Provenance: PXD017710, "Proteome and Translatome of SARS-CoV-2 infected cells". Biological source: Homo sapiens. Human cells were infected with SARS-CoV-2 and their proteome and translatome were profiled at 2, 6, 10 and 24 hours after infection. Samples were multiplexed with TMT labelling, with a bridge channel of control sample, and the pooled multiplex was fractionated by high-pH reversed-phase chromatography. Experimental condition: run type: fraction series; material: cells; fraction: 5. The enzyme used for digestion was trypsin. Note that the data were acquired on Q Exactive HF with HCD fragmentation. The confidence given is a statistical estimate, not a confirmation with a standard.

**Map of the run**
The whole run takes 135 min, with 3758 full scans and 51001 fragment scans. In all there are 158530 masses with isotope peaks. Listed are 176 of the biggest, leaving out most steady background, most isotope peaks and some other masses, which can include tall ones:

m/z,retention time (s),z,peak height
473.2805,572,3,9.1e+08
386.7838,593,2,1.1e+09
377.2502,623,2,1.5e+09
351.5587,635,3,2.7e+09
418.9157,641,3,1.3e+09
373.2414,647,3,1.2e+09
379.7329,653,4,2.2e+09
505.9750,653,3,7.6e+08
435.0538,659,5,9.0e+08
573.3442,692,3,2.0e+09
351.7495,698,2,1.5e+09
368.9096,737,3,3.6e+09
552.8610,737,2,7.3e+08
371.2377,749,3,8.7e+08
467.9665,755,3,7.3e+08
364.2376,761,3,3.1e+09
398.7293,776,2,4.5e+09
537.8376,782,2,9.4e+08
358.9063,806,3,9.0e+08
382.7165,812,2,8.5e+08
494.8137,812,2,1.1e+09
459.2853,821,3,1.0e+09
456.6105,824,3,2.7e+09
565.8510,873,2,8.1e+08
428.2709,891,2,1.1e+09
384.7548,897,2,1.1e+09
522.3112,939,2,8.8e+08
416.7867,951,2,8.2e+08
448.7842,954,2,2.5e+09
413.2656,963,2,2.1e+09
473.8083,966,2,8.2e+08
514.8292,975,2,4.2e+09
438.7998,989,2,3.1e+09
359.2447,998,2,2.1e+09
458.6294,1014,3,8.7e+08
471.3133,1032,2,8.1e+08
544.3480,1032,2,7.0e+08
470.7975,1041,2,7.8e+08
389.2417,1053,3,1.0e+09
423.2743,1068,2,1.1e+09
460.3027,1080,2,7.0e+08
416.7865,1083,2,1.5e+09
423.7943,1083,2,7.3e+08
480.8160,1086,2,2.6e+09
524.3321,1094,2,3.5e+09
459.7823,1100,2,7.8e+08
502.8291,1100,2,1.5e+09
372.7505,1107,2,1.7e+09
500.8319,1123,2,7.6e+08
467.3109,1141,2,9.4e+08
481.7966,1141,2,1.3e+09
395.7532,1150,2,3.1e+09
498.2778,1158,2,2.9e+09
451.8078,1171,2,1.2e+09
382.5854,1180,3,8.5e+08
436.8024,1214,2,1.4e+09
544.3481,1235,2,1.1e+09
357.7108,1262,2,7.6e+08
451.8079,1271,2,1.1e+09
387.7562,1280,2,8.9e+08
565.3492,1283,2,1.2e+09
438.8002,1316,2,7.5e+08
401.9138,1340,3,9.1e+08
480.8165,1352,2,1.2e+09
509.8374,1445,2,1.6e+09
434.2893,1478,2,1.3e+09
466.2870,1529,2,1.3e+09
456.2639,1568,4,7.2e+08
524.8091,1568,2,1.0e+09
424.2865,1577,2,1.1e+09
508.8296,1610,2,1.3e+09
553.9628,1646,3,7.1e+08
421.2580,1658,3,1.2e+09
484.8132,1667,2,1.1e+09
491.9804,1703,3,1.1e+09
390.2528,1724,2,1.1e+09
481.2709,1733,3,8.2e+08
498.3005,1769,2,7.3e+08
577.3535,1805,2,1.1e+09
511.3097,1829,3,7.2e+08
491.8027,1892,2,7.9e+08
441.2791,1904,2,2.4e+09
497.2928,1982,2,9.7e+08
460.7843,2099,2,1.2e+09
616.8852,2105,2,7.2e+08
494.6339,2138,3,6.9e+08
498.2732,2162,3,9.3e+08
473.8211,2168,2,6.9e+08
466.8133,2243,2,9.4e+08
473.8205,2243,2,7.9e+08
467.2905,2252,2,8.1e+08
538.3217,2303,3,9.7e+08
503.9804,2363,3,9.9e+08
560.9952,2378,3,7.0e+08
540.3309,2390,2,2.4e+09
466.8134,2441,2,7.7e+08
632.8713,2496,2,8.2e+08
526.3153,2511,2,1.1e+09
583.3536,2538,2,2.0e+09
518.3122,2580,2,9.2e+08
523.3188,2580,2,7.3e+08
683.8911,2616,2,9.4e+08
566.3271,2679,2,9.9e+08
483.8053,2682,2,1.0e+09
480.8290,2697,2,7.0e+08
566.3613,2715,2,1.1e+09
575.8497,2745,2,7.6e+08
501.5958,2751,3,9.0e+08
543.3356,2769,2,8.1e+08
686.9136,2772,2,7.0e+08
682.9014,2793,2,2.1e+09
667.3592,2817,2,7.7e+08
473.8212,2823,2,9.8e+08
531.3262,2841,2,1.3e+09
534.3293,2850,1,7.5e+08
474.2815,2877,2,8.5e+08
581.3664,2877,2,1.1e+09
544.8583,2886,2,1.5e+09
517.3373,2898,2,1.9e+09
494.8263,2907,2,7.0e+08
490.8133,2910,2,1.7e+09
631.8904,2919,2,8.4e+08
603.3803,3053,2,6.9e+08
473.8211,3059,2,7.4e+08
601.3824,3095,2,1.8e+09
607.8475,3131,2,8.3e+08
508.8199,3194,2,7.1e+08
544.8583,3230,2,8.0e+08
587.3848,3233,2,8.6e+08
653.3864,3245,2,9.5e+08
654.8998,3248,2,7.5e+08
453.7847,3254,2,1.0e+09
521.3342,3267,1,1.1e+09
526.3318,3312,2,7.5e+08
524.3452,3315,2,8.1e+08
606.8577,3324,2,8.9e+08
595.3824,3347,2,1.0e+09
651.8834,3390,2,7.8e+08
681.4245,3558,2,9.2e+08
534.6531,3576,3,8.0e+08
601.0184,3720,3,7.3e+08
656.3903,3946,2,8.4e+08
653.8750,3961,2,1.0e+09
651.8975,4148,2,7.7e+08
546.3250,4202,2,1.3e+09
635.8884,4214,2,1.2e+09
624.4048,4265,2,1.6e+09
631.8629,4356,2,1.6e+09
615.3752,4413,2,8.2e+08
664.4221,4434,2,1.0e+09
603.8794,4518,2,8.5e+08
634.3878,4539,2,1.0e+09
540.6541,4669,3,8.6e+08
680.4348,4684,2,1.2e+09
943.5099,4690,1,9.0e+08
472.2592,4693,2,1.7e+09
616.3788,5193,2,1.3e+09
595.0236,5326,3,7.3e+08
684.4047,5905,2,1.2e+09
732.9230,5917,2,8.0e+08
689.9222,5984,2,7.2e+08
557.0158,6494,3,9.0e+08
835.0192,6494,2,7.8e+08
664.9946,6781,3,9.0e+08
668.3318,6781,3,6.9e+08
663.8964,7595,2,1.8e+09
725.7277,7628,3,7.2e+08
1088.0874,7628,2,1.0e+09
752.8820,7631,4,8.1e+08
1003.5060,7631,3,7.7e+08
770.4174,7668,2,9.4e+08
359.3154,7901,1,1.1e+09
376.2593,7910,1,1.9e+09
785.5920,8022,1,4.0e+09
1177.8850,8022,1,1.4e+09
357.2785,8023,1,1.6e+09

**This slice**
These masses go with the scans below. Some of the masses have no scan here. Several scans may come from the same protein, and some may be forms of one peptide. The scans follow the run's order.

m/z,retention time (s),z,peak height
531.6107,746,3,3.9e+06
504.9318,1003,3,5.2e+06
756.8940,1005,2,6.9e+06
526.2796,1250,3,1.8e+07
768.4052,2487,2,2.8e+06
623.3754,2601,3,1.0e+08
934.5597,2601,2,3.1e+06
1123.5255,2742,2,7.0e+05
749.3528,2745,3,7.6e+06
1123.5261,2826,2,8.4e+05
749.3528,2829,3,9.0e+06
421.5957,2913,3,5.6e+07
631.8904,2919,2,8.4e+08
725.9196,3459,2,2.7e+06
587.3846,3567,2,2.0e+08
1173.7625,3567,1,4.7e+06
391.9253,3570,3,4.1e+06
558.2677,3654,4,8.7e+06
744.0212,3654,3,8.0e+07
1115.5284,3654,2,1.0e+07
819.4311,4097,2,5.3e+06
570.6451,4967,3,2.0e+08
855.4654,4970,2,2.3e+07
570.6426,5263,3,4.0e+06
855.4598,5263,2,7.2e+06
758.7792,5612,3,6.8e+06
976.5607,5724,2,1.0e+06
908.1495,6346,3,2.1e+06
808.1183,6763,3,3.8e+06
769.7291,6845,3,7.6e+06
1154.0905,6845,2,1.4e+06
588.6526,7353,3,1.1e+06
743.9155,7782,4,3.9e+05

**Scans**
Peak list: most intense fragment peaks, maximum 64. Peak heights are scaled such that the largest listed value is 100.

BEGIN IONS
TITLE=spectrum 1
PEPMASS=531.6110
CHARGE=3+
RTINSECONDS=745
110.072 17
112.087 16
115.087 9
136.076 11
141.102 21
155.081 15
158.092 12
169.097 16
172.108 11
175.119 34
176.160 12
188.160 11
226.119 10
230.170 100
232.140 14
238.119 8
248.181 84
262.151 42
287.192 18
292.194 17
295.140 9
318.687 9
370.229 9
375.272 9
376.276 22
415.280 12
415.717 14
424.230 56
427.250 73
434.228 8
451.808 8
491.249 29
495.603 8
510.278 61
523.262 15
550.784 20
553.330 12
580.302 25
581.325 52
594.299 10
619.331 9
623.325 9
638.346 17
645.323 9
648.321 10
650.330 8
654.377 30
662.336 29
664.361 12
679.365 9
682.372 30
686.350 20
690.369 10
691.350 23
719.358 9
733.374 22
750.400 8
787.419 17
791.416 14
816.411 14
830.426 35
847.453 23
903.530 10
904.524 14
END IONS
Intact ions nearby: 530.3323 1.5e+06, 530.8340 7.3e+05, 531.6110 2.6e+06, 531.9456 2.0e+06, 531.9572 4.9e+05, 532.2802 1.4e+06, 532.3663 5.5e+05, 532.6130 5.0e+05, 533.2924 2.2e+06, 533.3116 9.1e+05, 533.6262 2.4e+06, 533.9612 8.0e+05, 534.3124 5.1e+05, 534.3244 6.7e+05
Peak annotations: y1+ +R = 175.119; y2+ +G = 232.140; y6+ = 679.365; y7+ +A = 750.400; y8+ +P = 847.453; y8++ = 424.230; y12++ = 580.302; b1+ +(+229.16)-G = 287.192; b2+ +M(+15.99) = 434.228; b3+ +G = 491.249; b5+ +PG = 645.323; y1-NH3+ = 158.092; y6-NH3+ = 662.336; y7-NH3+ = 733.374; y8-NH3+ = 830.426; y8-NH3++ = 415.717; b2-CH4SO+ = 370.229; b3-CH4SO+ = 427.250; b5-CH4SO+ = 581.325; b6-CH4SO+ = 682.372; precursor-CH4SO+++ = 510.278; internal PAG = 226.119; imm R-NH3 = 112.087; imm Y = 136.076; tag ion = 230.170
Sequences that fit:
1. (+229.16)-GM(+15.99)GPGTPAGYGR(+14.02)GR (prob. 0.85)
From: Splicing factor, proline- and glutamine-rich (SFPQ, P23246)

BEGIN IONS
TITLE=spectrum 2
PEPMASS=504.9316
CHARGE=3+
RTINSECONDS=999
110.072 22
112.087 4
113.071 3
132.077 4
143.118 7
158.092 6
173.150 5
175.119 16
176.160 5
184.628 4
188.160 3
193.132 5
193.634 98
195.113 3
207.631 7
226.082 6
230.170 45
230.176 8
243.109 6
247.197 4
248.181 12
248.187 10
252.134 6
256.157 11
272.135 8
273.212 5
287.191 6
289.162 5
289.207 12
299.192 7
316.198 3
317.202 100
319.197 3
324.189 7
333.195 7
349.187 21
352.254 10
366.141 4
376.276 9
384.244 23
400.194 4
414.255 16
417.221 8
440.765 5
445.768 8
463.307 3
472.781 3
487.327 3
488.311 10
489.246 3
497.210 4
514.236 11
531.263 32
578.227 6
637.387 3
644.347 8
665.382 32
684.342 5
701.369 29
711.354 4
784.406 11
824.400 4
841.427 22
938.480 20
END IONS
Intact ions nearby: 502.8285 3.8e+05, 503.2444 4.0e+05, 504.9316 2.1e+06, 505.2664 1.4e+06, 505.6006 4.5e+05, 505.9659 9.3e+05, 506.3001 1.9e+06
Peak annotations: y1+ +R = 175.119; y2+ +N = 289.162; y3+ +Q = 417.221; y4+ +N = 531.263; y5+ +L = 644.347; y6+ +G = 701.369; b1+ +(+229.16)-S = 317.202; b2+ +P = 414.255; b5+ +PPG = 665.382; y1-NH3+ = 158.092; y2-NH3+ = 272.135; y3-NH3+ = 400.194; y4-NH3+ = 514.236; y6-NH3+ = 684.342; y7-CH4SO+ = 784.406; y8-CH4SO+ = 841.427; y9-CH4SO+ = 938.480; a1+ = 289.207; a5+ = 637.387; internal PPG = 252.134; internal PPPG = 349.187; imm R-NH3 = 112.087; tag ion = 230.170
Sequences that fit:
1. (+229.16)-SPPPGM(+15.99)GLNQNR (prob. 0.99)
From: Splicing factor, proline- and glutamine-rich (SFPQ, P23246)

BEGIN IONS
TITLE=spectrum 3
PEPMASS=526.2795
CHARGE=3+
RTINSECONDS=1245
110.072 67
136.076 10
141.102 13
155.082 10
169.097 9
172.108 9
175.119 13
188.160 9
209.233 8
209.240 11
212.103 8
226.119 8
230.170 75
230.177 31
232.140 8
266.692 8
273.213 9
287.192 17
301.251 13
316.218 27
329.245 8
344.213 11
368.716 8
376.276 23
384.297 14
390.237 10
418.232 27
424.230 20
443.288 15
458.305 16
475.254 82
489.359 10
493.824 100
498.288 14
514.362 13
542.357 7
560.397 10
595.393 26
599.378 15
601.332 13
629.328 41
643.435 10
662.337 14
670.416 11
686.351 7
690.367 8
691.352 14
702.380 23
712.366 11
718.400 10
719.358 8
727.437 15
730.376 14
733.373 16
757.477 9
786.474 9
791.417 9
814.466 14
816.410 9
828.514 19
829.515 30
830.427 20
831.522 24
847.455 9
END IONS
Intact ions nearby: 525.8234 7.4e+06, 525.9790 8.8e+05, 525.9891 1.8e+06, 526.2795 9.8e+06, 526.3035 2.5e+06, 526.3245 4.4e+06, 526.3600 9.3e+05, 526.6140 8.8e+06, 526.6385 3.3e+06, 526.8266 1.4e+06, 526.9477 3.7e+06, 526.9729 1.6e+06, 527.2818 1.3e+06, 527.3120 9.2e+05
Relative to scan 1, this peptide measures about 15.99 Da lighter. Shared peaks include scan 1's b1+, y1+, y2+, y8+ and y8++. Shifted by that mass: that scan's b2+ to 418.232, b3+ to 475.254, b5+ to 629.328.
Peak annotations: y1+ +R = 175.119; y2+ +G = 232.140; y8+ = 847.455; y8++ = 424.230; b1+ +(+229.16)-G = 287.192; b2+ +M = 418.232; b3+ +G = 475.254; b5+ +PG = 629.328; b6+ +T = 730.376; y6-NH3+ = 662.337; y7-NH3+ = 733.373; y8-NH3+ = 830.427; b6-H2O+ = 712.366; a2+ = 390.237; a5+ = 601.332; a6+ = 702.380; internal GPG = 212.103; internal PAG = 226.119; imm Y = 136.076; tag ion = 230.170
Sequences that fit:
1. (+229.16)-GMGPGTPAGYGR(+14.02)GR (prob. 0.85)
From: Splicing factor, proline- and glutamine-rich (SFPQ, P23246)

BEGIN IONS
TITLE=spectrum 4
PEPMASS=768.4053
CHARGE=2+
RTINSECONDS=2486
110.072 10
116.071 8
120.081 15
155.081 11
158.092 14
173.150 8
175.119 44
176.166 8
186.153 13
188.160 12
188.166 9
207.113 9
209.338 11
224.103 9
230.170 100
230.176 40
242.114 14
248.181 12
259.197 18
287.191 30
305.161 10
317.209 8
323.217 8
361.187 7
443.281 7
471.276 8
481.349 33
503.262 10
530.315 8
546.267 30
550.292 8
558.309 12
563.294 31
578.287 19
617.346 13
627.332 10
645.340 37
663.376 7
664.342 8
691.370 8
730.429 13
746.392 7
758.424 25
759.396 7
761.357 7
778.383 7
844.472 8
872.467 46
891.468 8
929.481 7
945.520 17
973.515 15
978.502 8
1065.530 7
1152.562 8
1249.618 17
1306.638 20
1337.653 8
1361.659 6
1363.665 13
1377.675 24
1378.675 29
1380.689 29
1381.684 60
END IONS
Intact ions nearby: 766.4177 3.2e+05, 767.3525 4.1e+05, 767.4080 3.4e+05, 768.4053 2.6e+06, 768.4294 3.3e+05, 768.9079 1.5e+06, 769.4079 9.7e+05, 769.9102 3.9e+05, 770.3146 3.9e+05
Peak annotations: y1+ +R = 175.119; y5+ = 563.294; y6+ +T = 664.342; y7+ +N = 778.383; y8+ +L = 891.468; y9+ +S = 978.502; y10+ +S = 1065.530; y11+ +S = 1152.562; y12+ +P = 1249.618; b1+ +(+229.16)-G = 287.191; b3+ +PS = 471.276; b4+ +S = 558.309; b5+ +S = 645.340; b6+ +L = 758.424; b7+ +N = 872.467; b8+ +T = 973.515; y1-NH3+ = 158.092; y2-NH3+ = 305.161; y5-NH3+ = 546.267; y7-NH3+ = 761.357; b5-H2O+ = 627.332; a1+ = 259.197; a3+ = 443.281; a4+ = 530.315; a5+ = 617.346; a6+ = 730.429; a7+ = 844.472; a8+ = 945.520; precursor-H2O++ = 759.396; internal PGS-H2O = 224.103; internal PGS = 242.114; imm F = 120.081; tag ion = 230.170
Sequences that fit:
1. (+229.16)-GPSSSLNTPGSFR (prob. 0.99)
From: Nuclear distribution protein nudE homolog 1 (NDE1, Q9NXR1)

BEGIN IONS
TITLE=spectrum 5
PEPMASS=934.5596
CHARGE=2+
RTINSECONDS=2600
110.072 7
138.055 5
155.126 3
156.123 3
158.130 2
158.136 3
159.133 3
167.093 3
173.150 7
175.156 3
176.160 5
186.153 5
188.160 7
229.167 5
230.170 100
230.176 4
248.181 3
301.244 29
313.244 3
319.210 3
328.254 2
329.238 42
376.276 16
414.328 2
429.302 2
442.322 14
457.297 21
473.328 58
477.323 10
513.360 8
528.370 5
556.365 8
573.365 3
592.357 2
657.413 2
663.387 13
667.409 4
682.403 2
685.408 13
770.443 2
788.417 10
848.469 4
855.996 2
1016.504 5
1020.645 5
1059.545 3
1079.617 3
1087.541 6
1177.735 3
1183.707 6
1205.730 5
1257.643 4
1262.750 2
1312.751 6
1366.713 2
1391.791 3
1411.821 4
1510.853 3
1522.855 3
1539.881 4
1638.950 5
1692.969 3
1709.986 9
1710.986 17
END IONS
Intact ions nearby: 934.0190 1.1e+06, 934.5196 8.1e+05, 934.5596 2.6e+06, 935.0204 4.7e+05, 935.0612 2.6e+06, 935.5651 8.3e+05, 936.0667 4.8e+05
Peak annotations: y1+ +K(+229.16) = 376.276; y2+ +T = 477.323; y4+ +GE = 663.387; y5+ +K(+229.16) = 1020.645; y6+ +Y = 1183.707; y6++ = 592.357; y7+ +E = 1312.751; y8+ +V = 1411.821; y9+ +Q = 1539.881; y9++ = 770.443; b1+ +(+229.16)-V = 329.238; b2+ +Q = 457.297; b3+ +V = 556.365; b4+ +E = 685.408; b5+ +Y = 848.469; b6+ +K(+229.16) = 1205.730; b7+ +G = 1262.750; b8+ +E = 1391.791; y9-NH3+ = 1522.855; a1+ = 301.244; a2+ = 429.302; a3+ = 528.370; a4+ = 657.413; a6+ = 1177.735; tag ion = 230.170
Sequences that fit:
1. (+229.16)-VQVEYK(+229.16)GETK(+229.16) (prob. 0.99)
From: Heat shock cognate 71 kDa protein (HSPA8, P11142) (or a close relative)

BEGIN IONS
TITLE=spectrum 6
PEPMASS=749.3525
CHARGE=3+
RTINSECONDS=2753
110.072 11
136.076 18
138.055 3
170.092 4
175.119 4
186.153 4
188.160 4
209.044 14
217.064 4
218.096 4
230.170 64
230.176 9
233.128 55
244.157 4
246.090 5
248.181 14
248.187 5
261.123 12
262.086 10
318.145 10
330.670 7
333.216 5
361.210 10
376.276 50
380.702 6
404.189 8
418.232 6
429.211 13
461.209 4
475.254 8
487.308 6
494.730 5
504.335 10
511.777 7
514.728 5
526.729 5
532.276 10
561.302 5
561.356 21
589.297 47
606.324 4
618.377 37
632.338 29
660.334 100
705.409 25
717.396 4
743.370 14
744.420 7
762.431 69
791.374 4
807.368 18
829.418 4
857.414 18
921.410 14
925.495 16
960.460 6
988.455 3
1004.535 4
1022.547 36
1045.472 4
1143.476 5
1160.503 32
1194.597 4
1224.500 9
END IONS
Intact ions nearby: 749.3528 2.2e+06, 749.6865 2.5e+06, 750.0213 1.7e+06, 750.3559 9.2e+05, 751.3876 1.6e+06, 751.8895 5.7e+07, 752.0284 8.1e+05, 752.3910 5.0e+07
Peak annotations: y1+ +K(+229.16) = 376.276; y2+ +Q = 504.335; y3+ +G = 561.356; y4+ +G = 618.377; y5+ +S = 705.409; y6+ +G = 762.431; y7+ +Y = 925.495; y8+ +P = 1022.547; y8++ = 511.777; y10+ +GD = 1194.597; b1+ +(+229.16)-M = 361.210; b2+ +G = 418.232; b3+ +G = 475.254; b4+ +G = 532.276; b5+ +G = 589.297; b6+ +A = 660.334; b7+ +M(+15.99) = 807.368; b8+ +N = 921.410; b11+ +MGD = 1224.500; y2-NH3+ = 487.308; y2-NH3++ = 244.157; y6-H2O+ = 744.420; y8-H2O+ = 1004.535; b7-CH4SO+ = 743.370; b8-CH4SO+ = 857.414; b9-CH4SO+ = 988.455; b10-CH4SO+ = 1045.472; b11-CH4SO+ = 1160.503; a1+ = 333.216; a5+ = 561.302; a6+ = 632.338; internal NM-CO = 218.096; internal PY-CO = 233.128; internal NM = 246.090; internal PY = 261.123; internal M(+15.99)N = 262.086; internal PYG = 318.145; imm Y = 136.076; tag ion = 230.170
Sequences that fit:
1. (+229.16)-MGGGGAM(+15.99)NMGDPYGSGGQK(+229.16) (prob. 0.99)
From: Splicing factor, proline- and glutamine-rich (SFPQ, P23246)

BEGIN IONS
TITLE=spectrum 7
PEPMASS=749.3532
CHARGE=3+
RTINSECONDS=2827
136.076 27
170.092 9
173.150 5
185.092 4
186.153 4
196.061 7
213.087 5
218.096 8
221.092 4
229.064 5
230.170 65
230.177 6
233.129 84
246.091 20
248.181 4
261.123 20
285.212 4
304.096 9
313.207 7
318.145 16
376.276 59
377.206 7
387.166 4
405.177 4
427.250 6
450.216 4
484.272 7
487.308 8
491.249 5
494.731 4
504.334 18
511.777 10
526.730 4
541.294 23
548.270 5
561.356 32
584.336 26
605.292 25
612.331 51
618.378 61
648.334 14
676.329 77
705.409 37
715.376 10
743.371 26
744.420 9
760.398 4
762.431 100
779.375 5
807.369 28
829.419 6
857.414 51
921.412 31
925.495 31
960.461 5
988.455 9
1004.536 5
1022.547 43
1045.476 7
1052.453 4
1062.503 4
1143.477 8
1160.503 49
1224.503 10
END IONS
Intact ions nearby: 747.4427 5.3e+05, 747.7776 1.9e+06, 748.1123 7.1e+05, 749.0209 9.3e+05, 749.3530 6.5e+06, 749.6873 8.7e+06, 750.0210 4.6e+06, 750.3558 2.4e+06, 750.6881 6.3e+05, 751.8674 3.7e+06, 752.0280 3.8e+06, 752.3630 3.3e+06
Same precursor as scan 6. A modification may sit on another residue here, which would move the fragments between the two sites. Recurring here: that scan's y2+, y3+, y4+, y5+, y6+, y7+, y8+ and y8++.
Peak annotations: y1+ +K(+229.16) = 376.276; y2+ +Q = 504.334; y3+ +G = 561.356; y4+ +G = 618.378; y5+ +S = 705.409; y6+ +G = 762.431; y7+ +Y = 925.495; y8+ +P = 1022.547; y8++ = 511.777; b1+ +(+229.16)-M(+15.99) = 377.206; b3+ +GG = 491.249; b4+ +G = 548.270; b5+ +G = 605.292; b6+ +A = 676.329; b7+ +M = 807.369; b8+ +N = 921.412; b9+ +M = 1052.453; b11+ +GD = 1224.503; y2-NH3+ = 487.308; y6-H2O+ = 744.420; y8-H2O+ = 1004.536; b3-CH4SO+ = 427.250; b4-CH4SO+ = 484.272; b5-CH4SO+ = 541.294; b6-CH4SO+ = 612.331; b7-CH4SO+ = 743.371; b8-CH4SO+ = 857.414; b9-CH4SO+ = 988.455; b10-CH4SO+ = 1045.476; b11-CH4SO+ = 1160.503; a6+ = 648.334; a7+ = 779.375; internal DP-CO = 185.092; internal DP = 213.087; internal MN-CO = 218.096; internal YG = 221.092; internal PY-CO = 233.129; internal MN = 246.091; internal PY = 261.123; internal MGD = 304.096; internal PYG = 318.145; internal PYGS = 405.177; imm Y = 136.076; tag ion = 230.170
Sequences that fit:
1. (+229.16)-M(+15.99)GGGGAMNMGDPYGSGGQK(+229.16) (prob. 0.99)
From: Splicing factor, proline- and glutamine-rich (SFPQ, P23246)

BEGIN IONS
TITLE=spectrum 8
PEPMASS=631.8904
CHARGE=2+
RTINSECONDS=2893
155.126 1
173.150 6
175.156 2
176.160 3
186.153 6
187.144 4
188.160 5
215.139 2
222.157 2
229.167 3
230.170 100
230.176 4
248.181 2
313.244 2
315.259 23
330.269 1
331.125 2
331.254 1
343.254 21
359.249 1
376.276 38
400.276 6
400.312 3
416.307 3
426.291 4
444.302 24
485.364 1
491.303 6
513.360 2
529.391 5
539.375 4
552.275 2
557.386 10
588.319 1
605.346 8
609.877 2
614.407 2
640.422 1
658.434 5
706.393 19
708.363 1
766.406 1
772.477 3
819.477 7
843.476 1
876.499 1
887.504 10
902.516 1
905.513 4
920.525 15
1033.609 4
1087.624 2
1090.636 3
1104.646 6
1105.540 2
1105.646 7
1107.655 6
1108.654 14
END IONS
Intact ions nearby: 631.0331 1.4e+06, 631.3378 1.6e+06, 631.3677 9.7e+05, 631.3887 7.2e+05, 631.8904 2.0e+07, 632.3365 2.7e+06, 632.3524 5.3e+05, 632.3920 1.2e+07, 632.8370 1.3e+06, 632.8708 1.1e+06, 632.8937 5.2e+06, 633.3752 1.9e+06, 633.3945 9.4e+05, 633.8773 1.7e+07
Peak annotations: y1+ +K(+229.16) = 376.276; y2+ +D = 491.303; y3+ +N = 605.346; y4+ +T = 706.393; y5+ +I = 819.477; y6+ +T = 920.525; b1+ +(+229.16)-I = 343.254; b2+ +T = 444.302; b3+ +I = 557.386; b4+ +T = 658.434; b5+ +N = 772.477; b6+ +D = 887.504; y1-NH3+ = 359.249; y3-NH3+ = 588.319; y6-H2O+ = 902.516; b2-H2O+ = 426.291; b3-H2O+ = 539.375; b4-H2O+ = 640.422; a1+ = 315.259; a2+ = 416.307; a3+ = 529.391; internal TI-CO = 187.144; internal TI = 215.139; internal TND = 331.125; tag ion = 230.170
Sequences that fit:
1. (+229.16)-ITITNDK(+229.16) (prob. 0.50)
2. (+229.16)-ITLTNDK(+229.16) (prob. 0.50)
From: Heat shock cognate 71 kDa protein (HSPA8, P11142) (or a close relative)

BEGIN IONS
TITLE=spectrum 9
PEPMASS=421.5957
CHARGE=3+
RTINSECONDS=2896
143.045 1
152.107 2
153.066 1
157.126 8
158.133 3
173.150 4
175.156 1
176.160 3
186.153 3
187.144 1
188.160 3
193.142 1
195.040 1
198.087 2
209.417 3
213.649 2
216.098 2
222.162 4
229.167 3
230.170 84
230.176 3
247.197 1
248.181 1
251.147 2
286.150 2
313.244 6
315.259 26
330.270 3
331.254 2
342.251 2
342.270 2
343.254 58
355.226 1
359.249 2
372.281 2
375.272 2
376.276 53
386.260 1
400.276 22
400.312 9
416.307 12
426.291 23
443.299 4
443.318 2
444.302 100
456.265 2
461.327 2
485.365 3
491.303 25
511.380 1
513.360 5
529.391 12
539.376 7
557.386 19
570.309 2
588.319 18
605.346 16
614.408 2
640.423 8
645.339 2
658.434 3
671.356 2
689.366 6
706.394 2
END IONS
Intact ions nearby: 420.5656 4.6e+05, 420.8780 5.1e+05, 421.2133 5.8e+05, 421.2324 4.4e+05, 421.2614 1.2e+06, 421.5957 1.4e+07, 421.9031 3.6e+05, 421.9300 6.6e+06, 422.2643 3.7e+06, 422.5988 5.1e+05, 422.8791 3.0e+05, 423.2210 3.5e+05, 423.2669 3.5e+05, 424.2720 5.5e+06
Peak annotations: y1+ +K(+229.16) = 376.276; y2+ +D = 491.303; y3+ +N = 605.346; y4+ +T = 706.394; b1+ +(+229.16)-I = 343.254; b2+ +T = 444.302; b3+ +I = 557.386; b4+ +T = 658.434; y1-NH3+ = 359.249; y3-NH3+ = 588.319; y4-NH3+ = 689.366; b2-H2O+ = 426.291; b3-H2O+ = 539.376; b4-H2O+ = 640.423; a1+ = 315.259; a2+ = 416.307; a3+ = 529.391; internal TN-H2O = 198.087; internal TN = 216.098; tag ion = 230.170
Sequences that fit:
1. (+229.16)-ITITNDK(+229.16) (prob. 0.50)
2. (+229.16)-ITLTNDK(+229.16) (prob. 0.50)
From: Heat shock cognate 71 kDa protein (HSPA8, P11142) (or a close relative)

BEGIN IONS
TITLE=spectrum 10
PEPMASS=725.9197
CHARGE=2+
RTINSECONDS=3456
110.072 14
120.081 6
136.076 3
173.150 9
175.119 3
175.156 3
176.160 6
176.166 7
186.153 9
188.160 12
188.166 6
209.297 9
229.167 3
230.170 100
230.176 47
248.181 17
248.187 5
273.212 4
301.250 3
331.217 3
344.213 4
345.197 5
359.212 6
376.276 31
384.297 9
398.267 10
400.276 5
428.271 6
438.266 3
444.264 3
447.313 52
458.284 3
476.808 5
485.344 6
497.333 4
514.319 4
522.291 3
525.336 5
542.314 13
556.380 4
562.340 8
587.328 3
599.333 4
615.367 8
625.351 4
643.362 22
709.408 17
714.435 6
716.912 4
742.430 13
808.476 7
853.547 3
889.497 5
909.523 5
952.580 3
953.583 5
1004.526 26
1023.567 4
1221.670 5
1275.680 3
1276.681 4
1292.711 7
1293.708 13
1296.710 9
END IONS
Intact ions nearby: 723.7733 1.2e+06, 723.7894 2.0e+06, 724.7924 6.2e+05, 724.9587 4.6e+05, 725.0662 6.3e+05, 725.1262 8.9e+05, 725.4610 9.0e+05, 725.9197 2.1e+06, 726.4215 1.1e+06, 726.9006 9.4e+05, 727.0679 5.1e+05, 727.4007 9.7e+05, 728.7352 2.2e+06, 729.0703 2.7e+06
Peak annotations: y1+ +K(+229.16) = 376.276; y2+ +A = 447.313; y3+ +D = 562.340; y4+ +F = 709.408; y5+ +V = 808.476; y6+ +T = 909.523; y7+ +N = 1023.567; b2+ +(+229.16)-PT = 428.271; b3+ +N = 542.314; b4+ +T = 643.362; b5+ +V = 742.430; b6+ +F = 889.497; b7+ +D = 1004.526; b4-H2O+ = 625.351; a2+ = 400.276; a3+ = 514.319; a4+ = 615.367; a5+ = 714.435; precursor-H2O++ = 716.912; imm F = 120.081; tag ion = 230.170
Sequences that fit:
1. (+229.16)-PTNTVFDAK(+229.16) (prob. 0.99)
From: Heat shock cognate 71 kDa protein (HSPA8, P11142)

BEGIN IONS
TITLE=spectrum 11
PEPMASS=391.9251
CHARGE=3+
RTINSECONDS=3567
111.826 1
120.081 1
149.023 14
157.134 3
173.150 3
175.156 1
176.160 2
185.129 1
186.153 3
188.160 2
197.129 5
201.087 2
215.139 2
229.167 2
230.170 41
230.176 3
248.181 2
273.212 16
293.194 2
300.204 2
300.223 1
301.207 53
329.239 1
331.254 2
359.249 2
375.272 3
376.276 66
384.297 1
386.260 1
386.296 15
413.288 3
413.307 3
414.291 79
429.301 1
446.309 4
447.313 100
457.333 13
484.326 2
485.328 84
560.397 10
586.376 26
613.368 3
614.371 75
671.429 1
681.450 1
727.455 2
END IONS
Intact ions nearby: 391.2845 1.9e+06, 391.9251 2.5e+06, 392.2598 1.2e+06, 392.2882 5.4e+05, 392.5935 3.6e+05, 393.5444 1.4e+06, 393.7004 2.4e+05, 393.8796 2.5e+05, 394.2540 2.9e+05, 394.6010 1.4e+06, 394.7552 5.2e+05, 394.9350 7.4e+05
Peak annotations: y1+ +K(+229.16) = 376.276; y2+ +A = 447.313; y3+ +I = 560.397; b1+ +(+229.16)-A = 301.207; b2+ +L = 414.291; b3+ +A = 485.328; b4+ +E = 614.371; b5+ +I = 727.455; y1-NH3+ = 359.249; y2-H2O+ = 429.301; y4-H2O+ = 671.429; a1+ = 273.212; a2+ = 386.296; a3+ = 457.333; a4+ = 586.376; internal LA-CO = 157.134; internal LA = 185.129; internal AE = 201.087; tag ion = 230.170
Sequences that fit:
1. (+229.16)-ALAEIAK(+229.16) (prob. 0.95)
From: Splicing factor, proline- and glutamine-rich (SFPQ, P23246) (or a close relative)

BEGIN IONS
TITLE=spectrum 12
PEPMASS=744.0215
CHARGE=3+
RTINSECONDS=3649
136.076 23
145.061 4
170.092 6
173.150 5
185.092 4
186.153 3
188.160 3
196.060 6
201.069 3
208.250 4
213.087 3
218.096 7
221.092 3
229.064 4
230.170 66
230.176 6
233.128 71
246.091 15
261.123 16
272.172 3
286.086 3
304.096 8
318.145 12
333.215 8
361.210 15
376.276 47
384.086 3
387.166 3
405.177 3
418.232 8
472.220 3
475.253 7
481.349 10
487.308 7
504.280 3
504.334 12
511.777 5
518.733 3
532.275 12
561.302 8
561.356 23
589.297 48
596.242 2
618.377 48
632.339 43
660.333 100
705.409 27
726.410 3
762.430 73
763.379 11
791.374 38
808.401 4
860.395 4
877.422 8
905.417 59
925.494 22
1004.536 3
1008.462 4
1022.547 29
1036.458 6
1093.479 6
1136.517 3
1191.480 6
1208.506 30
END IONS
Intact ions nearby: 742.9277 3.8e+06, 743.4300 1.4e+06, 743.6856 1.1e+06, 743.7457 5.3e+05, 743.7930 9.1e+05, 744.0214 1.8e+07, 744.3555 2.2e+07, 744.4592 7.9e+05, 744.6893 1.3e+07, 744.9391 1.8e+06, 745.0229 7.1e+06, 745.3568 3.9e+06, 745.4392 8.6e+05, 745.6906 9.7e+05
Relative to scan 6, this peptide measures about 15.99 Da lighter. Recurring here: that scan's y2+, y3+, y4+, y5+, y6+, y7+, y8+ and y8++. Moved by the same mass: that scan's b7+ to 791.374, b8+ to 905.417, b11+ to 1208.506.
Peak annotations: y1+ +K(+229.16) = 376.276; y2+ +Q = 504.334; y3+ +G = 561.356; y4+ +G = 618.377; y5+ +S = 705.409; y6+ +G = 762.430; y7+ +Y = 925.494; y8+ +P = 1022.547; y8++ = 511.777; b1+ +(+229.16)-M = 361.210; b2+ +G = 418.232; b3+ +G = 475.253; b4+ +G = 532.275; b5+ +G = 589.297; b6+ +A = 660.333; b7+ +M = 791.374; b8+ +N = 905.417; b9+ +M = 1036.458; b10+ +G = 1093.479; b11+ +D = 1208.506; y2-NH3+ = 487.308; y8-H2O+ = 1004.536; b11-NH3+ = 1191.480; a1+ = 333.215; a4+ = 504.280; a5+ = 561.302; a6+ = 632.339; a7+ = 763.379; a8+ = 877.422; a9+ = 1008.462; internal GS = 145.061; internal DP-CO = 185.092; internal DP = 213.087; internal MN-CO = 218.096; internal YG = 221.092; internal PY-CO = 233.128; internal MN = 246.091; internal PY = 261.123; internal MGD = 304.096; internal PYG = 318.145; internal PYGS = 405.177; imm Y = 136.076; tag ion = 230.170
Sequences that fit:
1. (+229.16)-MGGGGAMNMGDPYGSGGQK(+229.16) (prob. 0.99)
From: Splicing factor, proline- and glutamine-rich (SFPQ, P23246)

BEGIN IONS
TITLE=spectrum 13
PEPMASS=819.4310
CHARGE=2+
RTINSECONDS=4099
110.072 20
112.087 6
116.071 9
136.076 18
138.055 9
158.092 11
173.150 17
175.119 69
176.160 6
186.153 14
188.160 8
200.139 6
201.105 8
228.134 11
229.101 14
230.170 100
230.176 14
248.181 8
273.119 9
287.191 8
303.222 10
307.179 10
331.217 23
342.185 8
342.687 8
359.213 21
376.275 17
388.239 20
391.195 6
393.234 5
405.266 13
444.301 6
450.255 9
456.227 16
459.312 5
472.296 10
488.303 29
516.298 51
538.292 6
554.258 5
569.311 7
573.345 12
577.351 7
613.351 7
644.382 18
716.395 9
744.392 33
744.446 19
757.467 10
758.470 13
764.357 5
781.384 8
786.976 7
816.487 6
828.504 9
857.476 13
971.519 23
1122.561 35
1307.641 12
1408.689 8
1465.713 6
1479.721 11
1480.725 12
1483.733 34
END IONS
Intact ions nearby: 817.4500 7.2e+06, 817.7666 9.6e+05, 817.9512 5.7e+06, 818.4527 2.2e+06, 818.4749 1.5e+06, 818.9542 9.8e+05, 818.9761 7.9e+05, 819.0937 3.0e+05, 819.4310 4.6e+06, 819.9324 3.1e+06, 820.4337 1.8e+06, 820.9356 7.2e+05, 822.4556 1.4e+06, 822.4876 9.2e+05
Peak annotations: y1+ +R = 175.119; y3+ +TD = 391.195; y4+ +Y = 554.258; y6+ +NL = 781.384; y9+ +PMI = 1122.561; y11+ +GQ = 1307.641; b1+ +(+229.16)-T = 331.217; b2+ +G = 388.239; b3+ +Q = 516.298; b4+ +P = 613.351; b5+ +M = 744.392; b6+ +I = 857.476; b7+ +N = 971.519; y1-NH3+ = 158.092; y2-NH3+ = 273.119; y6-NH3+ = 764.357; a1+ = 303.222; a3+ = 488.303; a5+ = 716.395; internal IN-CO = 200.139; internal PM-CO = 201.105; internal IN = 228.134; internal PM = 229.101; internal PMI = 342.185; internal PMIN = 456.227; internal PMINL = 569.311; imm R-NH3 = 112.087; imm Y = 136.076; tag ion = 230.170
Sequences that fit:
1. (+229.16)-TGQPMINLYTDR (prob. 0.99)
From: RNA-binding protein FUS (FUS, P35637)

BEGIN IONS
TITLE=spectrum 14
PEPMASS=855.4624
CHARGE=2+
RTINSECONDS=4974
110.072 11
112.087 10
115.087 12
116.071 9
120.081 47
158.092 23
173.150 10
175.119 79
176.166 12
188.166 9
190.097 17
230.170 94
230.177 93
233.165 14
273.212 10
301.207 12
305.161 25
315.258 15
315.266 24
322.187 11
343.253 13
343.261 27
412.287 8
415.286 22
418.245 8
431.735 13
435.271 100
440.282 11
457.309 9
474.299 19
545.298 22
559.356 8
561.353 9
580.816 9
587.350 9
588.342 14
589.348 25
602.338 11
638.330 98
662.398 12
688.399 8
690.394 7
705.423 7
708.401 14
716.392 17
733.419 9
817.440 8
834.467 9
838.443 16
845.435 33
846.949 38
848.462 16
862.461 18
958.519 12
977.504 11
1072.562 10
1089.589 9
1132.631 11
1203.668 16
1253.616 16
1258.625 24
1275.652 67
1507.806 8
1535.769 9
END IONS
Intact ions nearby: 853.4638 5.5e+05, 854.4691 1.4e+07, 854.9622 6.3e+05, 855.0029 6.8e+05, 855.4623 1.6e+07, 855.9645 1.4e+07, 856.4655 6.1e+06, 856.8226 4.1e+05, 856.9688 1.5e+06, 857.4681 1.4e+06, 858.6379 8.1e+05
Peak annotations: y1+ +R = 175.119; y2+ +F = 322.187; y3+ +L = 435.271; y7+ = 848.462; y8+ +E = 977.504; y10+ +FE = 1253.616; b1+ +(+229.16)-A = 301.207; b2+ +R = 457.309; b4+ +FE = 733.419; b5+ +E = 862.461; b7+ +LN = 1089.589; b7++ = 545.298; b8++ +A = 580.816; b9+ +D = 1275.652; b9++ = 638.330; y1-NH3+ = 158.092; y2-NH3+ = 305.161; y3-NH3+ = 418.245; b2-NH3+ = 440.282; b3-NH3+ = 587.350; b4-NH3+ = 716.392; b5-NH3+ = 845.435; b6-NH3+ = 958.519; b7-NH3+ = 1072.562; b9-NH3+ = 1258.625; a1+ = 273.212; a4+ = 705.423; a5+ = 834.467; precursor-NH3++ = 846.949; imm R-NH3 = 112.087; imm F = 120.081; tag ion = 230.170
Sequences that fit:
1. (+229.16)-ARFEELNADLFR (prob. 0.99)
From: Heat shock cognate 71 kDa protein (HSPA8, P11142) (or a close relative)

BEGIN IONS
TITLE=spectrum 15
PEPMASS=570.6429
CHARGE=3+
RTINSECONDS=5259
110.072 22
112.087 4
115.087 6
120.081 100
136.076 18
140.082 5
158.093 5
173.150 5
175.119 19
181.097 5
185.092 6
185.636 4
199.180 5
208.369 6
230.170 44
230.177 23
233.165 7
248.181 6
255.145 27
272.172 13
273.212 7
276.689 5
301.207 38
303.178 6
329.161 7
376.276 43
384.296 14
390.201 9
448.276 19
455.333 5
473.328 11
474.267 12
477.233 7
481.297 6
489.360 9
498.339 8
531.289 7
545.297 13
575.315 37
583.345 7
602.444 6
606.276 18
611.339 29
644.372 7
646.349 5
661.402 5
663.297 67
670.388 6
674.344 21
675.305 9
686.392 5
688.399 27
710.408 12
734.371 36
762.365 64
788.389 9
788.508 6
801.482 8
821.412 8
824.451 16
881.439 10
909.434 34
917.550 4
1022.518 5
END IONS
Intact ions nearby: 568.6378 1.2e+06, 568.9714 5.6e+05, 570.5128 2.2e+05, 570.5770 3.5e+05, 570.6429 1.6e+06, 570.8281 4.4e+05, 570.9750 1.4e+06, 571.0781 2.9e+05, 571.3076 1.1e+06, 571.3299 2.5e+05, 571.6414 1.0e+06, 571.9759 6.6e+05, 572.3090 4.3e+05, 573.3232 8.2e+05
Peak annotations: y1+ +R = 175.119; y2+ +P = 272.172; y4+ +TT = 474.267; y5+ +T = 575.315; y6+ +L = 688.399; y7+ +L = 801.482; b1+ +(+229.16)-C(+57.02) = 390.201; b2+ +S = 477.233; b3+ +E = 606.276; b4+ +G = 663.297; b5+ +V = 762.365; b6+ +F = 909.434; b7+ +L = 1022.518; y1-NH3+ = 158.093; y2-NH3+ = 255.145; y6-H2O+ = 670.388; a5+ = 734.371; a6+ = 881.439; imm R-NH3 = 112.087; imm F = 120.081; tag ion = 230.170
Sequences that fit:
1. (+229.16)-C(+57.02)SEGVFLLTTTPR (prob. 0.99)
From: Splicing factor, proline- and glutamine-rich (SFPQ, P23246)

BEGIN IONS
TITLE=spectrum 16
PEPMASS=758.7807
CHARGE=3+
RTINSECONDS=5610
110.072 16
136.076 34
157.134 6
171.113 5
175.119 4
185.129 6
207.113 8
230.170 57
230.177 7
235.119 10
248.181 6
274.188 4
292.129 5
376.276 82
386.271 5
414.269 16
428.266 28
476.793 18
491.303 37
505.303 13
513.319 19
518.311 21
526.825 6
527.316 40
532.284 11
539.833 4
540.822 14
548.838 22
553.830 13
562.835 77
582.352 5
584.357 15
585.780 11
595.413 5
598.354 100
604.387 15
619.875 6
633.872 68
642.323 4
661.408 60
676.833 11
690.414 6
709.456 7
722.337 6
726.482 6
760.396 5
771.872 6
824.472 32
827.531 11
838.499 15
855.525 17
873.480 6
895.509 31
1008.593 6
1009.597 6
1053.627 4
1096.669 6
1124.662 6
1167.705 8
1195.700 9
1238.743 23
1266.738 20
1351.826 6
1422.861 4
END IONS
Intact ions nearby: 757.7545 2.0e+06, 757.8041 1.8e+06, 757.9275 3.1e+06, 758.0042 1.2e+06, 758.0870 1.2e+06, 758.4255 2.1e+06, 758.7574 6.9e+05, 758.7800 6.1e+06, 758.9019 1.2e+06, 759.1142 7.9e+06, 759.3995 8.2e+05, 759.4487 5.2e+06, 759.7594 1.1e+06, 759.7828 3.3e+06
Peak annotations: y1+ +K(+229.16) = 376.276; y2+ +D = 491.303; y3+ +L = 604.387; y4+ +G = 661.408; y5+ +Y = 824.472; y6+ +A = 895.509; y7+ +I = 1008.593; b1+ +(+229.16)-R = 386.271; b4+ +IIN = 726.482; b5+ +E = 855.525; b5++ = 428.266; b6++ +P = 476.793; b7+ +T = 1053.627; b7++ = 527.316; b8+ +A = 1124.662; b8++ = 562.835; b9+ +A = 1195.700; b9++ = 598.354; b10+ +A = 1266.738; b10++ = 633.872; b11++ +I = 690.414; b3-NH3+ = 595.413; b4-NH3+ = 709.456; b5-NH3+ = 838.499; b7-H2O++ = 518.311; b8-H2O++ = 553.830; a5+ = 827.531; a8+ = 1096.669; a9+ = 1167.705; a10+ = 1238.743; internal AI-CO = 157.134; internal GL = 171.113; internal AI = 185.129; internal AYG = 292.129; imm Y = 136.076; tag ion = 230.170; y7+ isotope = 1009.597
Sequences that fit:
1. (+229.16)-RIINEPTAAAIAYGLDK(+229.16) (prob. 0.99)
From: Heat shock cognate 71 kDa protein (HSPA8, P11142) (or a close relative)

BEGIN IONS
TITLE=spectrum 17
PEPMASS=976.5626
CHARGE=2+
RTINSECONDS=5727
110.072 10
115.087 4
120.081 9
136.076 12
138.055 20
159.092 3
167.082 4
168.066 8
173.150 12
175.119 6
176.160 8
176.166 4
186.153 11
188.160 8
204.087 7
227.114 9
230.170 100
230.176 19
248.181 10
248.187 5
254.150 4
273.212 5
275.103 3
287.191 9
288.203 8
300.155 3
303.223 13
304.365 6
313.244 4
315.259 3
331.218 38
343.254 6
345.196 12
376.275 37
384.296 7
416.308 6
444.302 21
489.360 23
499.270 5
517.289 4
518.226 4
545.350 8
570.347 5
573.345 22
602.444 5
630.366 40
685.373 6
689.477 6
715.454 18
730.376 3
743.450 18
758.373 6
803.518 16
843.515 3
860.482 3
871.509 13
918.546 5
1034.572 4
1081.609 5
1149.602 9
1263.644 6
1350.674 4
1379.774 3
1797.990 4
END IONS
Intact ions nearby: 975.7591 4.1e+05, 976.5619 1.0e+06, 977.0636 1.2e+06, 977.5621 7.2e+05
Peak annotations: y1+ +K(+229.16) = 376.275; y2+ +L = 489.360; y3+ +I = 602.444; y4+ +S = 689.477; y5+ +N = 803.518; y6+ +D = 918.546; y7+ +Y = 1081.609; y10+ +GIQ = 1379.774; b1+ +(+229.16)-T = 331.218; b2+ +L = 444.302; b3+ +E = 573.345; b4+ +G = 630.366; b5+ +I = 743.450; b6+ +Q = 871.509; b7+ +Y = 1034.572; b8+ +D = 1149.602; b9+ +N = 1263.644; b10+ +S = 1350.674; a1+ = 303.223; a2+ = 416.308; a3+ = 545.350; a5+ = 715.454; a6+ = 843.515; internal LEG = 300.155; imm Y = 136.076; tag ion = 230.170
Sequences that fit:
1. (+229.16)-TLEGIQYDNSILK(+229.16) (prob. 0.99)
From: Isoform 4 of Inhibitor of nuclear factor kappa-B kinase-interacting protein (IKBIP, Q70UQ0-4)

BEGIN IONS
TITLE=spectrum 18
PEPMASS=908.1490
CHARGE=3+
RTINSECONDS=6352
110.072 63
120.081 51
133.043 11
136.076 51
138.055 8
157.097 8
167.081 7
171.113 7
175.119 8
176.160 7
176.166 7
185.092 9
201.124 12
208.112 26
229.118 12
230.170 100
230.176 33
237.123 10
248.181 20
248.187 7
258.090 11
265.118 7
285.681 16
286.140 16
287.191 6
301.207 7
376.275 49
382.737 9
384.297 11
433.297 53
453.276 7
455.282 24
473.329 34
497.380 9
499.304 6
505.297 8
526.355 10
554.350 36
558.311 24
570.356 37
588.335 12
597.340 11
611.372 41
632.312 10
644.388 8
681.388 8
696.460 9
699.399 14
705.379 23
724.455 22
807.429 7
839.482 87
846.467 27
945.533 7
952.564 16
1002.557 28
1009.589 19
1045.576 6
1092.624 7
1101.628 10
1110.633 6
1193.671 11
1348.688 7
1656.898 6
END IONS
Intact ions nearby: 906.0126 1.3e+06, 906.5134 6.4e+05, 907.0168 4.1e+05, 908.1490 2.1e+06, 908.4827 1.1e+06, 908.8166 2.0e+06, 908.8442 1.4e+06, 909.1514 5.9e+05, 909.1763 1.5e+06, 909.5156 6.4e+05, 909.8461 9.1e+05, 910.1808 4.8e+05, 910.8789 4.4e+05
Peak annotations: y1+ +K(+229.16) = 376.275; y2+ +G = 433.297; y3+ +H = 570.356; y3++ = 285.681; y4+ +Q(+0.98) = 699.399; y5+ +F = 846.467; y6+ +V = 945.533; y7+ +G = 1002.557; y8+ +V = 1101.628; y10+ +SC(+57.02) = 1348.688; b1+ +(+229.16)-G = 287.191; b3+ +PA = 455.282; b4+ +V = 554.350; b5+ +G = 611.372; b6+ +I = 724.455; b7+ +D = 839.482; b8+ +L = 952.564; b9+ +G = 1009.589; b10+ +T = 1110.633; y4-H2O+ = 681.388; b10-H2O+ = 1092.624; b11-H2O+ = 1193.671; a4+ = 526.355; a6+ = 696.460; internal VG = 157.097; internal AV = 171.113; internal ID-CO = 201.124; internal ID = 229.118; internal TY-CO = 237.123; internal TY = 265.118; internal GID = 286.140; imm H = 110.072; imm F = 120.081; imm C(cam) = 133.043; imm Y = 136.076; tag ion = 230.170
Sequences that fit:
1. (+229.16)-GPAVGIDLGTTYSC(+57.02)VGVFQ(+0.98)HGK(+229.16) (prob. 0.99)
From: Heat shock cognate 71 kDa protein (HSPA8, P11142)

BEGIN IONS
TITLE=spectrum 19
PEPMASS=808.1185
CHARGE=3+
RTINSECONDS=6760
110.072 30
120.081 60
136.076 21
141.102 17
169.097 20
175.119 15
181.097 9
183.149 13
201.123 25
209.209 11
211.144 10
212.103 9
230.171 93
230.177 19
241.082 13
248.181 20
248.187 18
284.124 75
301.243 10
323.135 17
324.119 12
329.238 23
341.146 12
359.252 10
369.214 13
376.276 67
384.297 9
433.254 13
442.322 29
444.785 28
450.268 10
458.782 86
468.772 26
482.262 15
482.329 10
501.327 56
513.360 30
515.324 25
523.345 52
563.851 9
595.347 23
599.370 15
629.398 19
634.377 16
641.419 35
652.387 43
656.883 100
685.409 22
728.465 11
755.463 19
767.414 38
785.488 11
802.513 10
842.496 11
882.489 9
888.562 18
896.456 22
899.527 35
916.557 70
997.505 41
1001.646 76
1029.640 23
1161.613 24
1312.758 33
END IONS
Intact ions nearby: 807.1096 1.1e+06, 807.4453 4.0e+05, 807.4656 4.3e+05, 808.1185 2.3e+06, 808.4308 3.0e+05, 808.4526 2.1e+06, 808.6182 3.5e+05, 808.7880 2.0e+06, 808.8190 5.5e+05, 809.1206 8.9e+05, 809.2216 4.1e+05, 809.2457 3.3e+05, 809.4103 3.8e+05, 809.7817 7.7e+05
Peak annotations: y1+ +K(+229.16) = 376.276; y2+ +F = 523.345; y3+ +E = 652.387; y4+ +D = 767.414; y5+ +E = 896.456; y6+ +T = 997.505; b5+ = 802.513; b6+ +N = 916.557; b6++ = 458.782; b7+ +L = 1029.640; b7++ = 515.324; b8++ +P = 563.851; b9++ +A = 599.370; b10+ +D = 1312.758; b10++ = 656.883; y1-NH3+ = 359.252; y3-H2O+ = 634.377; b2-NH3+ = 482.329; b3-NH3+ = 629.398; b4-NH3+ = 728.465; b5-NH3+ = 785.488; b6-NH3+ = 899.527; b6-NH3++ = 450.268; a6+ = 888.562; a7+ = 1001.646; internal PA-CO = 141.102; internal PA = 169.097; internal LP-CO = 183.149; internal LP = 211.144; internal PAD = 284.124; imm F = 120.081; tag ion = 230.171
Sequences that fit:
1. (+229.16)-RLFVGNLPADITEDEFK(+229.16) (prob. 0.99)
From: Splicing factor, proline- and glutamine-rich (SFPQ, P23246)

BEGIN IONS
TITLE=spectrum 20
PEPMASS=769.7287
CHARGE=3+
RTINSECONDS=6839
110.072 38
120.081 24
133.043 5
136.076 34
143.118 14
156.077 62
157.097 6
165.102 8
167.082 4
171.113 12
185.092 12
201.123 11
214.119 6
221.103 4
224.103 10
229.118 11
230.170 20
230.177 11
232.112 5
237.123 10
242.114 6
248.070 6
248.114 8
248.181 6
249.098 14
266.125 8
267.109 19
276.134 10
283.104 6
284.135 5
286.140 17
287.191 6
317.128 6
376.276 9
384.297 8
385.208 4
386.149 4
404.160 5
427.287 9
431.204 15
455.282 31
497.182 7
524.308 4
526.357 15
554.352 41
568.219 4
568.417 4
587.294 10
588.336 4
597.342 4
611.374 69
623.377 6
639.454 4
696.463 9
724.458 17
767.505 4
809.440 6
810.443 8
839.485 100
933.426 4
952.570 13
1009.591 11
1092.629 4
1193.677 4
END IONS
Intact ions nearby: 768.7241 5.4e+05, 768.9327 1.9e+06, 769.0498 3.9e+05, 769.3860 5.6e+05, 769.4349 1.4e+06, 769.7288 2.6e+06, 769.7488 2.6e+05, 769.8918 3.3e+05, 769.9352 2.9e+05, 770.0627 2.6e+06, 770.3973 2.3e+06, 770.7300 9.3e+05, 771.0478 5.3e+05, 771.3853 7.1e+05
Relative to scan 18, this peptide measures about 415.26 Da lighter. The peaks in common include scan 18's b1+, b3+, b4+, b5+, b6+, b7+, b8+ and b9+. Shifted by that mass: that scan's y4+ to 284.135 (y2+ here), y5+ to 431.204 (y3+ here), y7+ to 587.294 (y5+ here), y10+ to 933.426 (y8+ here).
Peak annotations: y1+ +H = 156.077; y2+ +Q = 284.135; y3+ +F = 431.204; y5+ +GV = 587.294; y8+ +SC(+57.02)V = 933.426; b1+ +(+229.16)-G = 287.191; b3+ +PA = 455.282; b4+ +V = 554.352; b5+ +G = 611.374; b6+ +I = 724.458; b7+ +D = 839.485; b8+ +L = 952.570; b9+ +G = 1009.591; y2-H2O+ = 266.125; y2-NH3+ = 267.109; b10-H2O+ = 1092.629; b11-H2O+ = 1193.677; a3+ = 427.287; a4+ = 526.357; a6+ = 696.463; internal AV-CO = 143.118; internal VG = 157.097; internal AV = 171.113; internal ID-CO = 201.123; internal ID = 229.118; internal SC(+57.02) = 248.070; internal FQ = 276.134; internal GID = 286.140; internal C(+57.02)VG = 317.128; internal VGID = 385.208; internal SC(+57.02)VG = 404.160; imm H = 110.072; imm F = 120.081; imm C(cam) = 133.043; imm Y = 136.076; tag ion = 230.170
Sequences that fit:
1. (+229.16)-GPAVGIDLGTTYSC(+57.02)VGVFQH (prob. 0.99)
From: Heat shock cognate 71 kDa protein (HSPA8, P11142)

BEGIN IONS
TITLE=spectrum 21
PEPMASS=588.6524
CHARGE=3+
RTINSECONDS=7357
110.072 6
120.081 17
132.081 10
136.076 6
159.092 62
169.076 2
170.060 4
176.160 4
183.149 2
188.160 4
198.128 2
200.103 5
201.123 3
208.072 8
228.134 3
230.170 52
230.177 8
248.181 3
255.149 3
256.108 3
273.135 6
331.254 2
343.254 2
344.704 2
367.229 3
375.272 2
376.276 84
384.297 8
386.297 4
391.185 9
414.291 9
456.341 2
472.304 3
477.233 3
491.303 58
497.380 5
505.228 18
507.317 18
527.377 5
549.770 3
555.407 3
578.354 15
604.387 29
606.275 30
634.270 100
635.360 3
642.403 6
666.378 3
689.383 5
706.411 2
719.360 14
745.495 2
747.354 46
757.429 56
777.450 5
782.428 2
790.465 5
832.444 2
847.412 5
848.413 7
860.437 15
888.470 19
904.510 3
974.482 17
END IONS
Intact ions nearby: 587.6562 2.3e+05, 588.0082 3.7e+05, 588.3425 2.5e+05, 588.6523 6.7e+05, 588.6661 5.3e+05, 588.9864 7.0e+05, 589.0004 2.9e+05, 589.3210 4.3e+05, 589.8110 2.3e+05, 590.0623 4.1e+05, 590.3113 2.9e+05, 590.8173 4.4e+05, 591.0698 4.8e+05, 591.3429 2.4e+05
Peak annotations: y1+ +K(+229.16) = 376.276; y2+ +D = 491.303; y3+ +L = 604.387; y4+ +W = 790.465; y5+ +N = 904.510; b2+ +(+229.16)-C(+57.02)N(+0.98) = 505.228; b3+ +E = 634.270; b4+ +I = 747.354; b5+ +I = 860.437; b6+ +N = 974.482; a2+ = 477.233; a3+ = 606.275; a4+ = 719.360; a5+ = 832.444; internal IN = 228.134; imm W = 159.092; tag ion = 230.170
Sequences that fit:
1. (+229.16)-C(+57.02)N(+0.98)EIINWLDK(+229.16) (prob. 0.99)
From: Heat shock cognate 71 kDa protein (HSPA8, P11142)

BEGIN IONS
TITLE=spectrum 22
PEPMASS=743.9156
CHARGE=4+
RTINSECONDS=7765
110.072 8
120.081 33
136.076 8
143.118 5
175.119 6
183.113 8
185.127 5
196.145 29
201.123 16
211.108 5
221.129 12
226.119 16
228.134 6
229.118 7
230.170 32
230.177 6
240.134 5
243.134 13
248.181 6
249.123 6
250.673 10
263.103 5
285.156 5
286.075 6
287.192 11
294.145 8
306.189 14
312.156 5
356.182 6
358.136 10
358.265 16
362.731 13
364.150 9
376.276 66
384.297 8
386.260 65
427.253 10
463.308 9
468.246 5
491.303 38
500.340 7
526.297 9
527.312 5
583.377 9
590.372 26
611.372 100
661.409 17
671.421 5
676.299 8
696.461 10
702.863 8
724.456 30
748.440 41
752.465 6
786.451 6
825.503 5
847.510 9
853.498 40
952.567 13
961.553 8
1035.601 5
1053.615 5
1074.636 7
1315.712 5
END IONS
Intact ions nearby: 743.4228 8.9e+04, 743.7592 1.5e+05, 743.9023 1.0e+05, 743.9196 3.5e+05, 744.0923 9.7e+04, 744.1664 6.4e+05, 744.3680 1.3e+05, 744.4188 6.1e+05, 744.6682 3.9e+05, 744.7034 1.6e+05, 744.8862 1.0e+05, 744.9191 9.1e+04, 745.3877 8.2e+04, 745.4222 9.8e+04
Peak annotations: y1+ +K(+229.16) = 376.276; y2+ +D = 491.303; y3+ +V = 590.372; y4+ +A = 661.409; y5+ +S = 748.440; y6+ +V = 847.510; y7+ +N = 961.553; y8+ +L = 1074.636; b1+ +(+229.16)-G = 287.192; b2+ +V = 386.260; b4+ +PQ = 611.372; b5+ +I = 724.456; b6+ +E = 853.498; b7+ +V = 952.567; b8+ +T = 1053.615; b10+ +FD = 1315.712; b8-H2O+ = 1035.601; a2+ = 358.265; a4+ = 583.377; a5+ = 696.461; a6+ = 825.503; internal VT-H2O = 183.113; internal VT = 201.123; internal EV-H2O = 211.108; internal TF-CO = 221.129; internal PQ = 226.119; internal LN = 228.134; internal EV = 229.118; internal IE = 243.134; internal TF = 249.123; internal FD = 263.103; internal NGI = 285.156; internal DANG = 358.136; internal TFD = 364.150; internal PQIE = 468.246; imm F = 120.081; tag ion = 230.170
Sequences that fit:
1. (+229.16)-GVPQIEVTFDIDANGILNVSAVDK(+229.16) (prob. 0.99)
From: Heat shock cognate 71 kDa protein (HSPA8, P11142)

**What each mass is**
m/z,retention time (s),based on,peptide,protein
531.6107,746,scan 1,(+229.16)-GM(+15.99)GPGTPAGYGR(+14.02)GR,SFPQ
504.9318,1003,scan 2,(+229.16)-SPPPGM(+15.99)GLNQNR,SFPQ
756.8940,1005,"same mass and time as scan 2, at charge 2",(+229.16)-SPPPGM(+15.99)GLNQNR,SFPQ
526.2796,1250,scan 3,(+229.16)-GMGPGTPAGYGR(+14.02)GR,SFPQ
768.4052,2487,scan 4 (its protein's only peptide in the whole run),(+229.16)-GPSSSLNTPGSFR,NDE1 (rests on one peptide)
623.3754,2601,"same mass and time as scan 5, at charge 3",(+229.16)-VQVEYK(+229.16)GETK(+229.16),HSPA8 (or a close relative)
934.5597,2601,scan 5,(+229.16)-VQVEYK(+229.16)GETK(+229.16),HSPA8 (or a close relative)
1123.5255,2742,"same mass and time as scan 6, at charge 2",(+229.16)-MGGGGAM(+15.99)NMGDPYGSGGQK(+229.16),SFPQ
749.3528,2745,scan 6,(+229.16)-MGGGGAM(+15.99)NMGDPYGSGGQK(+229.16),SFPQ
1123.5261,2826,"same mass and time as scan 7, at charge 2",(+229.16)-M(+15.99)GGGGAMNMGDPYGSGGQK(+229.16),SFPQ
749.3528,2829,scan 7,(+229.16)-M(+15.99)GGGGAMNMGDPYGSGGQK(+229.16),SFPQ
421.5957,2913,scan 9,(+229.16)-ITITNDK(+229.16) (I or L uncertain),HSPA8 (or a close relative)
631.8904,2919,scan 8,(+229.16)-ITITNDK(+229.16) (I or L uncertain),HSPA8 (or a close relative)
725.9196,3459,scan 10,(+229.16)-PTNTVFDAK(+229.16),HSPA8
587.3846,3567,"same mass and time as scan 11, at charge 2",(+229.16)-ALAEIAK(+229.16),SFPQ (or a close relative)
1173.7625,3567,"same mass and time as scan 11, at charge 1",(+229.16)-ALAEIAK(+229.16),SFPQ (or a close relative)
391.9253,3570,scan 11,(+229.16)-ALAEIAK(+229.16),SFPQ (or a close relative)
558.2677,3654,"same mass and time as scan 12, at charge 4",(+229.16)-MGGGGAMNMGDPYGSGGQK(+229.16),SFPQ
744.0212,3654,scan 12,(+229.16)-MGGGGAMNMGDPYGSGGQK(+229.16),SFPQ
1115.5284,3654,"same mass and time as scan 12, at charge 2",(+229.16)-MGGGGAMNMGDPYGSGGQK(+229.16),SFPQ
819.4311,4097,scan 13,(+229.16)-TGQPMINLYTDR,FUS
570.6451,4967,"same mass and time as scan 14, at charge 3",(+229.16)-ARFEELNADLFR,HSPA8 (or a close relative)
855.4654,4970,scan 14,(+229.16)-ARFEELNADLFR,HSPA8 (or a close relative)
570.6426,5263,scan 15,(+229.16)-C(+57.02)SEGVFLLTTTPR,SFPQ
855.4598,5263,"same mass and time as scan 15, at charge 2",(+229.16)-C(+57.02)SEGVFLLTTTPR,SFPQ
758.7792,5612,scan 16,(+229.16)-RIINEPTAAAIAYGLDK(+229.16),HSPA8 (or a close relative)
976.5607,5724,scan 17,(+229.16)-TLEGIQYDNSILK(+229.16),IKBIP
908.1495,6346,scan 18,(+229.16)-GPAVGIDLGTTYSC(+57.02)VGVFQ(+0.98)HGK(+229.16),HSPA8
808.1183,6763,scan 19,(+229.16)-RLFVGNLPADITEDEFK(+229.16),SFPQ
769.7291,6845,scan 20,(+229.16)-GPAVGIDLGTTYSC(+57.02)VGVFQH,HSPA8
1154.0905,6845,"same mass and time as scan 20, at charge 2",(+229.16)-GPAVGIDLGTTYSC(+57.02)VGVFQH,HSPA8
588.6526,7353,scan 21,(+229.16)-C(+57.02)N(+0.98)EIINWLDK(+229.16),HSPA8
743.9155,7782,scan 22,(+229.16)-GVPQIEVTFDIDANGILNVSAVDK(+229.16),HSPA8

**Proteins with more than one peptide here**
- Scans 1, 2, 3, 6, 7, 11, 12, 15 and 19: 6 peptides of Splicing factor, proline- and glutamine-rich (SFPQ, P23246). These scans cover residues 33-44, 298-314, 343-349, 431-443, 612-630 and 682-695 of its 707 residues. 1 of the peptides could also come from a close relative.
- Scans 5, 8, 9, 10, 14, 16, 18, 20, 21 and 22: 9 peptides of Heat shock cognate 71 kDa protein (HSPA8, P11142). These scans cover residues 4-25, 63-71, 103-112, 171-187, 300-311, 470-493, 501-507 and 574-583 of its 646 residues. 4 of the peptides could also come from a close relative.